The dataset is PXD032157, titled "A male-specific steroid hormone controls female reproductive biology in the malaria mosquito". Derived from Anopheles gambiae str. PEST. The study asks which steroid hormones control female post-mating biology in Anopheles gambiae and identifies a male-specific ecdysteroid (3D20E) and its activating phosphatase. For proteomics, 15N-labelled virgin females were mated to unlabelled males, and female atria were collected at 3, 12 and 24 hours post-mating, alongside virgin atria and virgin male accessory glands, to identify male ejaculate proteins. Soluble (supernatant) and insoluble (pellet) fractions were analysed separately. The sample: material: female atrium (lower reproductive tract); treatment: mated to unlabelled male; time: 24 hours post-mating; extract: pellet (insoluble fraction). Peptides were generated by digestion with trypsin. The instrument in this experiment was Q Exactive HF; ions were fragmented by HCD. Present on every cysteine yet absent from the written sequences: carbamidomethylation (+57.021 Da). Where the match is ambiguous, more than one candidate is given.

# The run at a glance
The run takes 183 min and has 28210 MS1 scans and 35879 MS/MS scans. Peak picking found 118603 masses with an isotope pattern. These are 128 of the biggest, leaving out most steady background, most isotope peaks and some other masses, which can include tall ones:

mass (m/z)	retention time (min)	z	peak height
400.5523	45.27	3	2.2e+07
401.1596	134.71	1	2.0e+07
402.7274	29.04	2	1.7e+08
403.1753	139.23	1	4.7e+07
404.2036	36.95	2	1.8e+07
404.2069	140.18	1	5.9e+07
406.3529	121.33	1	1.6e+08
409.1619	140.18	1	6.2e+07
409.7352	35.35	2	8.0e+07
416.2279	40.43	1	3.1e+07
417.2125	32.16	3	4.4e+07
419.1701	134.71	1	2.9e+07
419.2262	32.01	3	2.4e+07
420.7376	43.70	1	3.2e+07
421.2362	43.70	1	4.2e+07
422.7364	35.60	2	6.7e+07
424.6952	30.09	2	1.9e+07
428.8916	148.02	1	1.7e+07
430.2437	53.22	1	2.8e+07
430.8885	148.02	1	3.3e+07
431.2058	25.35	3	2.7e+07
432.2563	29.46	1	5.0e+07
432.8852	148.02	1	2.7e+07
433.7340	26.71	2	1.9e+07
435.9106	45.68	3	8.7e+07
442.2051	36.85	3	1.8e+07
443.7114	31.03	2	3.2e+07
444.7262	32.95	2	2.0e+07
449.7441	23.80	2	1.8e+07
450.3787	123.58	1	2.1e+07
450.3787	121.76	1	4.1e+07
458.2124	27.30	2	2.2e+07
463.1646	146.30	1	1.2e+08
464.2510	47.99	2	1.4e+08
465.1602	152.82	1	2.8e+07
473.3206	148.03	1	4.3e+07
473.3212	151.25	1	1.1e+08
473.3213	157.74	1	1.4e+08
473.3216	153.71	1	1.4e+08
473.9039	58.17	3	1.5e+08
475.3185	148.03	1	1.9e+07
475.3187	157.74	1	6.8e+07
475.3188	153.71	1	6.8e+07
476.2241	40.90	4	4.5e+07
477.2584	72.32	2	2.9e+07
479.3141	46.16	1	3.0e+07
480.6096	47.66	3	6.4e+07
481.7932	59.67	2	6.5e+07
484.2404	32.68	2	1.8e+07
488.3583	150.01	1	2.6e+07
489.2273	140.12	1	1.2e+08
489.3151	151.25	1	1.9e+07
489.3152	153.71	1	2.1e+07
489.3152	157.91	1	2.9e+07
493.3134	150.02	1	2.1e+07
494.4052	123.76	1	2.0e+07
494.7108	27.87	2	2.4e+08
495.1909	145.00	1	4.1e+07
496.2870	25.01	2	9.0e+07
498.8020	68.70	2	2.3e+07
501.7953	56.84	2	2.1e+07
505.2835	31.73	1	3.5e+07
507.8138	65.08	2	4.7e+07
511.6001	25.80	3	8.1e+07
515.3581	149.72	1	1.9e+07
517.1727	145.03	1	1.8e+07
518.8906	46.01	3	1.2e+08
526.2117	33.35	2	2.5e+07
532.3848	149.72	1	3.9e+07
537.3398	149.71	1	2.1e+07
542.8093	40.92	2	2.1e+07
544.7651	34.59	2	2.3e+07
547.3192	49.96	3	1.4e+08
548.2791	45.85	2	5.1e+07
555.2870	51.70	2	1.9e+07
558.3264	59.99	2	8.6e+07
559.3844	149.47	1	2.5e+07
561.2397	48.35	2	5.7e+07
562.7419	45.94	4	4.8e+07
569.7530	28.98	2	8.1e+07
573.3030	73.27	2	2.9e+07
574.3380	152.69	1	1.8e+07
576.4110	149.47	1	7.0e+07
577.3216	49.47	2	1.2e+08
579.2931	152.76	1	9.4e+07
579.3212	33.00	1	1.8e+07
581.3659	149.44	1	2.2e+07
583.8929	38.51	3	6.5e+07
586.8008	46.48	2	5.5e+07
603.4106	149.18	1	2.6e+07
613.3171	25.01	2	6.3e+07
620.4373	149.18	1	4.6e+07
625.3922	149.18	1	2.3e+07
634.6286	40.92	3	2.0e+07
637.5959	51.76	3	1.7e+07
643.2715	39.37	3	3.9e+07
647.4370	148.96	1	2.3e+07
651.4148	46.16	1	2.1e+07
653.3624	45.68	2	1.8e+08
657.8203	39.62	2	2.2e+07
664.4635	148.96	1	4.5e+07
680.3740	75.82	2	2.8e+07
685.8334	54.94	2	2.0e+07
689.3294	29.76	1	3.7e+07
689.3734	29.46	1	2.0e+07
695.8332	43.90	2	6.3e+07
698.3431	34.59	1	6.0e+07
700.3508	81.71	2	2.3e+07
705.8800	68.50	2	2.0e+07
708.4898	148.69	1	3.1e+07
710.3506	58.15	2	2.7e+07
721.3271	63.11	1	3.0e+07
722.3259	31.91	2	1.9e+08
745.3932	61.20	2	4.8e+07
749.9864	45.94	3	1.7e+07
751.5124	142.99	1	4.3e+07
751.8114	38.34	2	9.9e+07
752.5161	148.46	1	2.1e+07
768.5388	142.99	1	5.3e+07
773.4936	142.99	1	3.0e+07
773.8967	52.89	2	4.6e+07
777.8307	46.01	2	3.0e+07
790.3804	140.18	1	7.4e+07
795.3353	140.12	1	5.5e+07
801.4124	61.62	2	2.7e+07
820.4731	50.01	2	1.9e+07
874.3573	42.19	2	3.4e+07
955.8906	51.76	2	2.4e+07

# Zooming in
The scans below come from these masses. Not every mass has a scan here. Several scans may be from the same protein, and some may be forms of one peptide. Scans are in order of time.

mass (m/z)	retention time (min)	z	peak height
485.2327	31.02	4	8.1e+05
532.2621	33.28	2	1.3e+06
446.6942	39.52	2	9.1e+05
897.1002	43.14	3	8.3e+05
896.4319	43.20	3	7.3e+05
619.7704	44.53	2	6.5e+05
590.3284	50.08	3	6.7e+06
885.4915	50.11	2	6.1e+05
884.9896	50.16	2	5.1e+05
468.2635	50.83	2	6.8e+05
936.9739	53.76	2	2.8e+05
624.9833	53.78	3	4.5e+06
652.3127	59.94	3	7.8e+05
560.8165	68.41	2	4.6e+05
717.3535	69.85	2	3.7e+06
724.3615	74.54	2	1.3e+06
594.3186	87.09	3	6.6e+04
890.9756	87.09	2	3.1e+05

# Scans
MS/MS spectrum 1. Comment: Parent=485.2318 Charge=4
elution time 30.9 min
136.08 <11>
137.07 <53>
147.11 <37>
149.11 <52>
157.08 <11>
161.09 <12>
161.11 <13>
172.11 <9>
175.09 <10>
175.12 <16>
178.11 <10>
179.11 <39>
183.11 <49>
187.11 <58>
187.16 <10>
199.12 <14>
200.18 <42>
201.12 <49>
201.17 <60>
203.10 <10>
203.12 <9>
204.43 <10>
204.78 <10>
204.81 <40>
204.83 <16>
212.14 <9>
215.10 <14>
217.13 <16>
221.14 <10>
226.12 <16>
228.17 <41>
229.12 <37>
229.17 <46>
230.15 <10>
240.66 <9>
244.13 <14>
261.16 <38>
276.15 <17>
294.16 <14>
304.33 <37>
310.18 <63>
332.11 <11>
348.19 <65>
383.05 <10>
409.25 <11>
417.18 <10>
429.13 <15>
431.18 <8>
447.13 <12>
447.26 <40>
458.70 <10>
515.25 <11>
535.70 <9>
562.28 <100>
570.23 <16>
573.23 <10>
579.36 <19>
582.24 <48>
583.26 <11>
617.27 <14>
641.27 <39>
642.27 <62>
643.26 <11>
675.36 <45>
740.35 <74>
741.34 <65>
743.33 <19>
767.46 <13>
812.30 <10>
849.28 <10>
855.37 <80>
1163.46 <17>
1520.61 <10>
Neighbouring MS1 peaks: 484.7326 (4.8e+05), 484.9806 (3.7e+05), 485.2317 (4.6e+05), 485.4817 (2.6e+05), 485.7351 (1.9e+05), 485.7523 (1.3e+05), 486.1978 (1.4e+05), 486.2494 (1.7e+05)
Assigned peaks: y5 562.28, y3 348.19, b12++ 582.24, y6 675.36, y4 447.26, y2 261.16, y1 147.11, b3-H2O 276.15, b12 1163.46, b3 294.16, y2-NH3 244.13, b9-H2O++ 458.70, b8++ 417.18, b12-H2O++ 573.23
Proposed peptide: GVHGEHTDTGDGVLDVSNK via the M+1 peak, probability 0.99

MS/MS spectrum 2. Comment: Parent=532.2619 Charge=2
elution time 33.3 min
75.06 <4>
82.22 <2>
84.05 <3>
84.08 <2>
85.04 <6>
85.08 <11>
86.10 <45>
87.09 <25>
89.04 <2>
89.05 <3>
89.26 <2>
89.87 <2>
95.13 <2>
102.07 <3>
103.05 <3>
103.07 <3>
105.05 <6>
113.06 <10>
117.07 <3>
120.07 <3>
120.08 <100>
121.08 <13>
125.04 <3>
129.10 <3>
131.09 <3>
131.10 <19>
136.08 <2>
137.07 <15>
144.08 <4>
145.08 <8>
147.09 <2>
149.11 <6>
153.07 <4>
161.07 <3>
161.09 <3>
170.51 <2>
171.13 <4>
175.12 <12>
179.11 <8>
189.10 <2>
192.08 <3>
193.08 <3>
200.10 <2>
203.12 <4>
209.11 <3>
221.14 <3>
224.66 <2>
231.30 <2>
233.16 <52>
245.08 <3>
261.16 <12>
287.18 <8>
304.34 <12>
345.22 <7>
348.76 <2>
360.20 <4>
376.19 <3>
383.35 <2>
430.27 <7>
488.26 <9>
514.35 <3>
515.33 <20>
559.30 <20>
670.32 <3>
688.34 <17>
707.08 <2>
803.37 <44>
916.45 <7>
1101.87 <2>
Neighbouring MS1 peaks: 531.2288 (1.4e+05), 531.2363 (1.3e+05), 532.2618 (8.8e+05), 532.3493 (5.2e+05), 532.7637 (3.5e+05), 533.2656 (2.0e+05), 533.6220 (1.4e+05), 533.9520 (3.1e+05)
Assigned peaks: imm(F) 120.08, a2 233.16, imm(L/I) 86.10, y7 803.37, y5 559.30, y6 688.34, b2 261.16, y1 175.12, y4 488.26, y8 916.45, y3 360.20, imm(E-H2O) 84.05, internal DE 245.08, y6-H2O 670.32, b3 376.19, internal AQ 200.10
Proposed peptide: FLDEAQANR, probability 0.99

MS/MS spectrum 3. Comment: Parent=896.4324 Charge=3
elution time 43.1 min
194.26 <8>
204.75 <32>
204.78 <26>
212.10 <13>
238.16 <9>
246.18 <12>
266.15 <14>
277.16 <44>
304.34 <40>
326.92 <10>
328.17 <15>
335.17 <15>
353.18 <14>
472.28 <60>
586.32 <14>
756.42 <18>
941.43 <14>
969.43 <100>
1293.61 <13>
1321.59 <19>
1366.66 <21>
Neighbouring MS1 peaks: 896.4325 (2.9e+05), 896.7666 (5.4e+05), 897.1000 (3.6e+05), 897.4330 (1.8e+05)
Assigned peaks: b9 969.43, y4 472.28, y14 1366.66, b13 1321.59, y7 756.42, b3 328.17, internal PPAS 353.18, y5 586.32, a9 941.43, internal PPA 266.15, internal PN 212.10, a13 1293.61, y2 246.18
Proposed peptide: NGRPNVGCNPPASPGGPACAGLNPEVK, probability 0.90

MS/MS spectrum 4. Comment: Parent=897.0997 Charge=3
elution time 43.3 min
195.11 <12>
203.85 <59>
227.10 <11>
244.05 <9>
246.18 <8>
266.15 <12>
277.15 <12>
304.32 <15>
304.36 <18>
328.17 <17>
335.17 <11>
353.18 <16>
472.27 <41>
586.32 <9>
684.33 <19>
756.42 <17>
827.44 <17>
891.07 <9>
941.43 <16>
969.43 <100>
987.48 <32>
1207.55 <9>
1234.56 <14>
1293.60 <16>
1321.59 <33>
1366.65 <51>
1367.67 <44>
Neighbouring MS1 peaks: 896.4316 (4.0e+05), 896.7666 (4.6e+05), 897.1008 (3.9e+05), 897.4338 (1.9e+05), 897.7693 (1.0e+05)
Assigned peaks: b9 969.43, y4 472.27, b13 1321.59, y9 987.48, y7 756.42, b3 328.17, a13 1293.60, internal PPAS 353.18, a9 941.43, b12 1234.56, internal PPA 266.15, internal PP 195.11, internal PE 227.10, y5 586.32, y2 246.18
Proposed peptide: NGRPNVGCNPPASPGGPACAGLNPEVK via the M+2 peak, probability 0.90

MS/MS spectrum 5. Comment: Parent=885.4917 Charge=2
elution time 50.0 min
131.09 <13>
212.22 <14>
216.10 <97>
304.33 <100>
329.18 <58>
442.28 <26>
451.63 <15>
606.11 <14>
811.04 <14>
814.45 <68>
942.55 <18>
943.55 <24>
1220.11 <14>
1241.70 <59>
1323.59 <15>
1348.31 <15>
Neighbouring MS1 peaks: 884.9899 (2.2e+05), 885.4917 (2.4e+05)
Assigned peaks: b2 216.10, y7 814.45, y11 1241.70, b3 329.18, y4 442.28, y8 isotope 943.55, y8 942.55
Proposed peptide: SQLAQGELKPFQPAVR via the M+1 peak, probability 0.90

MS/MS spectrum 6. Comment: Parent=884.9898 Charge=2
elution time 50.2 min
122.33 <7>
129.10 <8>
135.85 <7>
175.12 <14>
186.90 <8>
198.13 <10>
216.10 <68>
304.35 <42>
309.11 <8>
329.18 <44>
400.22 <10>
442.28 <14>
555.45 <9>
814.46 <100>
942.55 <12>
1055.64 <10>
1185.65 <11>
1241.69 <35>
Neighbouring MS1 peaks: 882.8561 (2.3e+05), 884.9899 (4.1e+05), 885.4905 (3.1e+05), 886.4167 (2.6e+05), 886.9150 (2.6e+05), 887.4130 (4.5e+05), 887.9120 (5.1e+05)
Assigned peaks: y7 814.46, b2 216.10, b3 329.18, y11 1241.69, y1 175.12, y4 442.28, y8 942.55, y9 1055.64, b4 400.22
Proposed peptide: SQLAQGELKPFQPAVR, probability 0.99

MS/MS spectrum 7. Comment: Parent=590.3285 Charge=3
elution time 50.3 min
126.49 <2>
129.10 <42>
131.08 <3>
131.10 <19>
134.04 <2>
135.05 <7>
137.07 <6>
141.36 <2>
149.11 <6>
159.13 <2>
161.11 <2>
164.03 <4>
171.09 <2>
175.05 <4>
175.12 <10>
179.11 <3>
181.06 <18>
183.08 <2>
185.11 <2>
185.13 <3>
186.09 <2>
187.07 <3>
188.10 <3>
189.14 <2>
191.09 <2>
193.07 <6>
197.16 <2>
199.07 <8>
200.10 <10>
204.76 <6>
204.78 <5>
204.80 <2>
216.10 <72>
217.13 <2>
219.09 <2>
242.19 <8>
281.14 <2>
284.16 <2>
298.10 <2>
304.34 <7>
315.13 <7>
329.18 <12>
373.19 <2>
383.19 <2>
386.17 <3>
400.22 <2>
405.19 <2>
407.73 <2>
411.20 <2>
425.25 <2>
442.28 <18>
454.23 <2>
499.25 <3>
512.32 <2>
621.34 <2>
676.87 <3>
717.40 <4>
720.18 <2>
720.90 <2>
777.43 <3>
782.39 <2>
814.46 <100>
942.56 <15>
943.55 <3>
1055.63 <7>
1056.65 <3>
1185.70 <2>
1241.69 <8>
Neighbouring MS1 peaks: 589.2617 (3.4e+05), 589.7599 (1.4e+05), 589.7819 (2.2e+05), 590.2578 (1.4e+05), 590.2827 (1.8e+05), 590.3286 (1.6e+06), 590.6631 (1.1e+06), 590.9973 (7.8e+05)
Same neutral mass as scan 6, in a different charge state and at about the same time. Recurring here: that scan's b3, b4, y1, y4, y7, y8, y9 and y11.
Assigned peaks: y7 814.46, b2 216.10, y4 442.28, y8 942.56, b3 329.18, y1 175.12, internal AQ 200.10, y11 1241.69, internal LK 242.19, b2-NH3 199.07, y9 1055.63, internal QGE 315.13, y6 717.40, internal AQGE 386.17, internal LA 185.13, internal GE 187.07, y12-NH3++ 676.87, y14++ 777.43, a2 188.10, internal PFQ 373.19, b4 400.22, y4-NH3 425.25, y13++ 720.90, internal QG 186.09, y11++ 621.34, b4-NH3 383.19, y7++ 407.73
Proposed peptide: SQLAQGELKPFQPAVR, probability 0.99

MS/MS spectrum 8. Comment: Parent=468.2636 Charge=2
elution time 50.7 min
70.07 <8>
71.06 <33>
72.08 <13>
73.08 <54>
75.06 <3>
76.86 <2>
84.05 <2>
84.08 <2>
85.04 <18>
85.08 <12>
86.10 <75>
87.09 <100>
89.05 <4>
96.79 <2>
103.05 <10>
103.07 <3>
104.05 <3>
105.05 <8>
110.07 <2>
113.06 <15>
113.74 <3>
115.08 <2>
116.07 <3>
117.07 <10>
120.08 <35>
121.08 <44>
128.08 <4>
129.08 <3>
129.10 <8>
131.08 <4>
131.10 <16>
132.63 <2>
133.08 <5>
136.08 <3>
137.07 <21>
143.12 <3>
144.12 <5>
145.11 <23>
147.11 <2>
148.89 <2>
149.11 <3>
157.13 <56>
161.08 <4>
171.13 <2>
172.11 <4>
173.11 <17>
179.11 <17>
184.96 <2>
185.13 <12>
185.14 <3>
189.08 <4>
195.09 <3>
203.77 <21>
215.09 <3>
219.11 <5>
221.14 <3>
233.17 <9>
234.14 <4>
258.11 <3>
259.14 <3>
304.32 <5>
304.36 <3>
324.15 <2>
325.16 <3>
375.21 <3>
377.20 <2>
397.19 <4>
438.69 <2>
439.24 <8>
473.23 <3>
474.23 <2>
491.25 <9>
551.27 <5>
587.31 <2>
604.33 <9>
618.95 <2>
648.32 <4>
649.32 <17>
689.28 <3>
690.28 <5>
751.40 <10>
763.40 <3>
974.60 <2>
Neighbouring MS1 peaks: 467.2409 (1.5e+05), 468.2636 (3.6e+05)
Assigned peaks: imm(L/I) 86.10, a2 157.13, imm(F) 120.08, b2 185.13, y6 751.40, y5 604.33, y4 491.25, y1-H2O 129.10, y2 234.14, y4-H2O 473.23, y3 377.20, y1 147.11, imm(K-NH3) 84.08, y5-NH3 587.31
Proposed peptide: AIFLNE(+14.02)SK, probability 0.75

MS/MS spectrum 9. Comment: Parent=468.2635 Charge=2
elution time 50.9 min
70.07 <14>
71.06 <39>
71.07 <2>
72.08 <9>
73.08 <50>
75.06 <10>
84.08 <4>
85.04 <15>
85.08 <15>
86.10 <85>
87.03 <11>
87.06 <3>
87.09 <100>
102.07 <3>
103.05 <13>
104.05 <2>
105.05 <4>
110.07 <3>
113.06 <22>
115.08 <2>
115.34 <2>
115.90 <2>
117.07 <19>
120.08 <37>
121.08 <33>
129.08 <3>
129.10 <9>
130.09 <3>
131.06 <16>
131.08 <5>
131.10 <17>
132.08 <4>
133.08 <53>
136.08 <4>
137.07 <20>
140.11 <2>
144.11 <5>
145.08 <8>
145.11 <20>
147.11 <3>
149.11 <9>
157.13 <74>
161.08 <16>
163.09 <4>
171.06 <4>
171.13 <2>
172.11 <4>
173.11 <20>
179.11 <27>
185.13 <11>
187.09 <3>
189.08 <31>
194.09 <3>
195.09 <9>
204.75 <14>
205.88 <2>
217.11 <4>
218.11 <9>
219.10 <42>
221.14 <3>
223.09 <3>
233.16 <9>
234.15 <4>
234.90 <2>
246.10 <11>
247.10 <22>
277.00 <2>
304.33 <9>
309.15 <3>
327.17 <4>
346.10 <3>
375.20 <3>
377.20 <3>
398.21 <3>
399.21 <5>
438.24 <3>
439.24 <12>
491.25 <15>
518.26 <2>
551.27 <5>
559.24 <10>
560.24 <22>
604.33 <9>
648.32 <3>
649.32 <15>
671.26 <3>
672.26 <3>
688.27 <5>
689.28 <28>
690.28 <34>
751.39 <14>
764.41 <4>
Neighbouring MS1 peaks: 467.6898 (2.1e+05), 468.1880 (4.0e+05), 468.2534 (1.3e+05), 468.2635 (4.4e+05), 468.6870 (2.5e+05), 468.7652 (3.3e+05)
Assigned peaks: imm(L/I) 86.10, a2 157.13, imm(F) 120.08, y4 491.25, y6 751.39, b2 185.13, y5 604.33, y1-H2O 129.10, y2 234.15, imm(K-NH3) 84.08, internal FLN 375.20, y1-NH3 130.09, y3 377.20, imm(N) 87.06, y1 147.11, internal FLNE(+14.02) 518.26
Proposed peptide: AIFLNE(+14.02)SK, probability 0.75

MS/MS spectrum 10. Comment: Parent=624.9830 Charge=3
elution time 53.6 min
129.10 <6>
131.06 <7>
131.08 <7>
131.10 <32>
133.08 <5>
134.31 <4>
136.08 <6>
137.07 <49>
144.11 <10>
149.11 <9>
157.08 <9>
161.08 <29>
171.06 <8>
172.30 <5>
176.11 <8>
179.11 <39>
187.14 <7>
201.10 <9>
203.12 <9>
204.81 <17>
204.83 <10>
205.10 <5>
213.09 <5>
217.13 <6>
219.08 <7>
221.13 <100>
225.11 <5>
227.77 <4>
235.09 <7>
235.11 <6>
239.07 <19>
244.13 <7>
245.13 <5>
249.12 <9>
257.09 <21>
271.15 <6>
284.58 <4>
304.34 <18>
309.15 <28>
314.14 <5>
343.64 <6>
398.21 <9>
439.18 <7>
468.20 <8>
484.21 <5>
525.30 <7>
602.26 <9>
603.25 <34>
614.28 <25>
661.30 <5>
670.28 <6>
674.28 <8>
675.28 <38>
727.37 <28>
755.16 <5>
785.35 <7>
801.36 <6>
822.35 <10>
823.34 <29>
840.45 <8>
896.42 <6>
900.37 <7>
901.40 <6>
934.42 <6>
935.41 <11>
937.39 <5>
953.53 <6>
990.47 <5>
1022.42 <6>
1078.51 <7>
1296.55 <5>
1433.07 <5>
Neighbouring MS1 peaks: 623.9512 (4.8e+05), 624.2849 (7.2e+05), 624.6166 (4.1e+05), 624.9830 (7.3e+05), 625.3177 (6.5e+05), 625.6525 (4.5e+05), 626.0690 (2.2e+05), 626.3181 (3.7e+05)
Assigned peaks: a2 221.13, y6 727.37, y5 614.28, b2 249.12, y3 398.21, y7 840.45, y2-NH3 244.13, y8 953.53, y1-H2O 129.10
Proposed peptide: TFSPEEQTLILSEHNK, probability 0.90

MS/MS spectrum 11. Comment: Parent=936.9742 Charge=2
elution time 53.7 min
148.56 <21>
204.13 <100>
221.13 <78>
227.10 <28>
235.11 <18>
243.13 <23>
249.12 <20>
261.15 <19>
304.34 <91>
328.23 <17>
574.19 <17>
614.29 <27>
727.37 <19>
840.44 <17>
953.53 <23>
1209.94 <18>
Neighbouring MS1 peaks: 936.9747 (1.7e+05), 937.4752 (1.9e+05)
Same neutral mass as scan 10, at another charge and at about the same time. The peaks in common include that scan's b2, y5, y6, y7 and y8.
Assigned peaks: a2 221.13, y5 614.29, y8 953.53, b2 249.12, y6 727.37, y2 261.15, y7 840.44
Proposed peptide: TFSPEEQTLILSEHNK, probability 0.90

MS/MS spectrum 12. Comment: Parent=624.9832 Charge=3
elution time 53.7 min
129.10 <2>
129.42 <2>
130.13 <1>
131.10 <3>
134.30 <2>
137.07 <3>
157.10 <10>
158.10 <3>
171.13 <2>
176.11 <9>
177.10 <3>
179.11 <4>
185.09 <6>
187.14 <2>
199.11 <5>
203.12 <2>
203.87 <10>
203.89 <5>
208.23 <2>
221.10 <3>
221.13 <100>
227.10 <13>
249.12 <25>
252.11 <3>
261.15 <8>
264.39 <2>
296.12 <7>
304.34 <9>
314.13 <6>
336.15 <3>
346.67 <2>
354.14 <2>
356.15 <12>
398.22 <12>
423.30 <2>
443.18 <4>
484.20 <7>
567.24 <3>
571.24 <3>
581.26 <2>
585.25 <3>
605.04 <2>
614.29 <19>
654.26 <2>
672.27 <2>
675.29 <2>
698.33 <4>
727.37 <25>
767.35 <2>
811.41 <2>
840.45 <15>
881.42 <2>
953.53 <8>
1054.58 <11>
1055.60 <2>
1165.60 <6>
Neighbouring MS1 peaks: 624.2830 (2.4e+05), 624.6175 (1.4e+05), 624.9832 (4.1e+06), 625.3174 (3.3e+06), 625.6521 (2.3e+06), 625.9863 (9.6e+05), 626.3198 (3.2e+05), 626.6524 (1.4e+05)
The same precursor as scan 10 and at about the same time. The peaks in common include scan 10's b2, y3, y5, y6, y7 and y8.
Assigned peaks: a2 221.13, b2 249.12, y6 727.37, y5 614.29, y7 840.45, internal PE 227.10, y3 398.22, internal PEE 356.15, y9 1054.58, internal SP-CO 157.10, y2 261.15, y8 953.53, internal PEEQ 484.20, internal SPE-H2O 296.12, internal SP 185.09, internal SPE 314.13, y10-NH3 1165.60, internal PE-CO 199.11, internal PEEQTL 698.33, internal SPEE 443.18, internal HN 252.11, internal PEEQT 585.25, b3 336.15, internal SEH 354.14, y1-H2O 129.10
Proposed peptide: TFSPEEQTLILSEHNK, probability 0.99

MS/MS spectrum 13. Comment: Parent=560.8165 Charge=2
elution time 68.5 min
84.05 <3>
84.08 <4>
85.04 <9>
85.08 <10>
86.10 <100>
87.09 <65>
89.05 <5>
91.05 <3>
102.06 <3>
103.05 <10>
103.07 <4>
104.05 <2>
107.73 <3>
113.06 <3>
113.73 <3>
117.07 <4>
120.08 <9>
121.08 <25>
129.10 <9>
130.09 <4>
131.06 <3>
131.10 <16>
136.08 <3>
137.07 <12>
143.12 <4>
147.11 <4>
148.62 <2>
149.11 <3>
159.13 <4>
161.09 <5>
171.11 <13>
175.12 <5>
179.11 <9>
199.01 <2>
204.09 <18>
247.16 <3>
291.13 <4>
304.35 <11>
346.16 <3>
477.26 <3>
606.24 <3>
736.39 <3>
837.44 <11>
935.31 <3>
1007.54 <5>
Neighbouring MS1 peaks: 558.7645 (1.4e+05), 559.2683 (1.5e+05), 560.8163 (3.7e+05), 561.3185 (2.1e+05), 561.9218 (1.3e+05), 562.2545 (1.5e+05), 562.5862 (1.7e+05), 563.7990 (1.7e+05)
Assigned peaks: imm(L/I) 86.10, b2 171.11, y7 837.44, y1-H2O 129.10, imm(F) 120.08, y9 1007.54, y1 147.11, a2 143.12, imm(K-NH3) 84.08, y1-NH3 130.09, imm(E-H2O) 84.05, y6 736.39, imm(E) 102.06
Proposed peptide: LGLTE(+14.02)FEAVK, probability 0.35; LGLTEFE(+14.02)AVK, probability 0.35
The peaks do not settle the modification site.

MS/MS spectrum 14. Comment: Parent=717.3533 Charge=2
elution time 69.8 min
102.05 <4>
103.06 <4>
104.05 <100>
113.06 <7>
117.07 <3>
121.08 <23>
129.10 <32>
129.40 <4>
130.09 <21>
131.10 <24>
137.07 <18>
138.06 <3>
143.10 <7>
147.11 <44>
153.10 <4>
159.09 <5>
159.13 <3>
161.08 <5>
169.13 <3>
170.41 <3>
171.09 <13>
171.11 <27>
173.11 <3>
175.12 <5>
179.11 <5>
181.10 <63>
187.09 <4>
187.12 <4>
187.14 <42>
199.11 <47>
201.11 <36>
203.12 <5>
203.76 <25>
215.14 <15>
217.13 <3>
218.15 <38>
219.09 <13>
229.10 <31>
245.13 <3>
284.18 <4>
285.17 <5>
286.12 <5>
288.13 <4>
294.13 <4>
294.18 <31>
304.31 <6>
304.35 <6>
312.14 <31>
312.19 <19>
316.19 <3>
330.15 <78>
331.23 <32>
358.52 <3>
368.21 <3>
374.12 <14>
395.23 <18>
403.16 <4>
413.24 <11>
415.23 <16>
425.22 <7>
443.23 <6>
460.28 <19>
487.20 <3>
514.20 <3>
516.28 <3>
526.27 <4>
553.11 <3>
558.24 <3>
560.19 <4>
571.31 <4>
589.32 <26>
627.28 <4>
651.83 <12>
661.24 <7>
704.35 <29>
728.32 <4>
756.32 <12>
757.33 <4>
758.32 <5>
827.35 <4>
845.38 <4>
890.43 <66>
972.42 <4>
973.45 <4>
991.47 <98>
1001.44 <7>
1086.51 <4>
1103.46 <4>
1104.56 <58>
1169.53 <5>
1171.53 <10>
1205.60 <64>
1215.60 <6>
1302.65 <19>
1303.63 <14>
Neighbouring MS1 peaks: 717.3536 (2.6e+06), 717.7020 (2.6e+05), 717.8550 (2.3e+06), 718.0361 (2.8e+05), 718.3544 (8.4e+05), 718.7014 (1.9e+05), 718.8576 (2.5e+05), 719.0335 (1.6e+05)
Assigned peaks: imm(M) 104.05, y8 991.47, b3 330.15, y7 890.43, y10 1205.60, internal PT-H2O 181.10, y9 1104.56, internal PT 199.11, y1 147.11, internal TL-CO 187.14, y2 218.15, a2 201.11, y3 331.23, y1-H2O 129.10, b3-H2O 312.14, b2 229.10, internal PTL-H2O 294.18, y6 704.35, internal PT-CO 171.11, y5 589.32, y1-NH3 130.09, internal PTL 312.19, y11 1302.65, y4 460.28, internal TL 215.14, internal DEE 374.12, y11++ 651.83, internal PTLT 413.24, b4-H2O 425.22, b4 443.23, imm(W) 159.09, internal WDEE 560.19, y8-H2O 973.45, b5-H2O 526.27, internal TW 288.13, b7 845.38, b9 1103.46, internal TWD 403.16, imm(E) 102.05, y5-H2O 571.31, internal DEEL 487.20
Proposed peptide: MPTLTWDEELAK, probability 0.99

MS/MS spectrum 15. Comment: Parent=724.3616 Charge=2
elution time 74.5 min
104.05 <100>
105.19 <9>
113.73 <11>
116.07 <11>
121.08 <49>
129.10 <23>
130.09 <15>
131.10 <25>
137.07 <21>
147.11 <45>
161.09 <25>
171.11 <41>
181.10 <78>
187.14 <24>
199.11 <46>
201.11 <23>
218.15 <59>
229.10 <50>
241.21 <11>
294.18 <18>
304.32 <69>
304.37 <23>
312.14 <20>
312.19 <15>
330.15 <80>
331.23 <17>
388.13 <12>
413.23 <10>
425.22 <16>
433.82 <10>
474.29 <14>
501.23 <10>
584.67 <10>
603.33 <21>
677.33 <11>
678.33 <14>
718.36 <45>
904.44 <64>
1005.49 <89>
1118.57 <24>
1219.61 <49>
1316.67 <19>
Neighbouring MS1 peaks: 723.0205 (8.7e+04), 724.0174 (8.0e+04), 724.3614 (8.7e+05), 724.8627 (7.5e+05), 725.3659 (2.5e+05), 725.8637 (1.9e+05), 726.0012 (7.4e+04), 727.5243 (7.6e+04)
Relative to scan 14, the neutral mass is about 14.02 Da heavier. Recurring here: that scan's b2, b3, y1, y2 and y3. Shifted by that mass: that scan's y4 to 474.29, y5 to 603.33, y6 to 718.36, y7 to 904.44, y8 to 1005.49.
Assigned peaks: imm(M) 104.05, y8 1005.49, b3 330.15, internal PT-H2O 181.10, y7 904.44, y2 218.15, b2 229.10, y10 1219.61, internal PT 199.11, y6 718.36, y1 147.11, internal PT-CO 171.11, y9 1118.57, a2 201.11, y1-H2O 129.10, y5 603.33, b3-H2O 312.14, y11 1316.67, internal PTL-H2O 294.18, y3 331.23, b4-H2O 425.22, y1-NH3 130.09, internal PTL 312.19, y4 474.29, internal DEE(+14.02) 388.13
Proposed peptide: MPTLTWDEE(+14.02)LAK, probability 0.80; MPTLTWDE(+14.02)ELAK, probability 0.10
The peaks do not settle the modification site.

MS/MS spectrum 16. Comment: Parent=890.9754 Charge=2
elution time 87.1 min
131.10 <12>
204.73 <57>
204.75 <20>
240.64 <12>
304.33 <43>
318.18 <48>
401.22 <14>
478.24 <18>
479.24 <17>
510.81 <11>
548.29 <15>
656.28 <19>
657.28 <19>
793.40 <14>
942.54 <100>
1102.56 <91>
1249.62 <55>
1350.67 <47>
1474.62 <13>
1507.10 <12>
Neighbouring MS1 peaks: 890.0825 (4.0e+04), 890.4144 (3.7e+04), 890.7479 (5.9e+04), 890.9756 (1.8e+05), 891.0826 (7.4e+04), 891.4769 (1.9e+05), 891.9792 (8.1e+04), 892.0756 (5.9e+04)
Assigned peaks: y9 942.54, y10 1102.56, y11 1249.62, b3 318.18, y12 1350.67
Proposed peptide: LGFLTFCPTNLGTAIR, probability 0.90

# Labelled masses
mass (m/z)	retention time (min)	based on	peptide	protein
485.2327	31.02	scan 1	GVHGEHTDTGDGVLDVSNK via the M+1 peak	arginine kinase (Q7PYN5)
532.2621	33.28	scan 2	FLDEAQANR	arginine kinase (Q7PYN5)
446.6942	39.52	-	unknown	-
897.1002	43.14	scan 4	NGRPNVGCNPPASPGGPACAGLNPEVK via the M+2 peak	Venom allergen-1 (Q7Q5I3)
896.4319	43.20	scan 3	NGRPNVGCNPPASPGGPACAGLNPEVK	Venom allergen-1 (Q7Q5I3)
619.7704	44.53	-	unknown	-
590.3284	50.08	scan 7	SQLAQGELKPFQPAVR	Venom allergen-1 (Q7Q5I3)
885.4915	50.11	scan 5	SQLAQGELKPFQPAVR via the M+1 peak	Venom allergen-1 (Q7Q5I3)
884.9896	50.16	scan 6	SQLAQGELKPFQPAVR	Venom allergen-1 (Q7Q5I3)
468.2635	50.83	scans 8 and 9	AIFLNE(+14.02)SK (uncertain)	arginine kinase (Q7PYN5), if the peptide is right
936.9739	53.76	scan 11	TFSPEEQTLILSEHNK	Venom allergen-1 (Q7Q5I3)
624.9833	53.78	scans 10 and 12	TFSPEEQTLILSEHNK	Venom allergen-1 (Q7Q5I3)
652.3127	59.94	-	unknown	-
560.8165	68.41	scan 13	LGLTE(+14.02)FEAVK (only a guess)	arginine kinase (Q7PYN5), if the peptide is right
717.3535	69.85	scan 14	MPTLTWDEELAK	Venom allergen-1 (Q7Q5I3)
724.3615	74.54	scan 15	MPTLTWDEE(+14.02)LAK (site uncertain)	Venom allergen-1 (Q7Q5I3)
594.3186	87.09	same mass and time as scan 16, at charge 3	LGFLTFCPTNLGTAIR	arginine kinase (Q7PYN5)
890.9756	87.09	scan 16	LGFLTFCPTNLGTAIR	arginine kinase (Q7PYN5)

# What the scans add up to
- Scans 1, 2 and 16: 3 peptides of arginine kinase (1281083, Q7PYN5). These scans cover residues 283-291, 354-369 and 399-417 of its 463 residues. Scans 8, 9 and 13 may belong here too.
- Scans 3, 4, 5, 6, 7, 10, 11, 12, 14 and 15: 4 peptides of Venom allergen-1 (1277030, Q7Q5I3). These scans cover residues 34-76 and 79-106 of its 266 residues.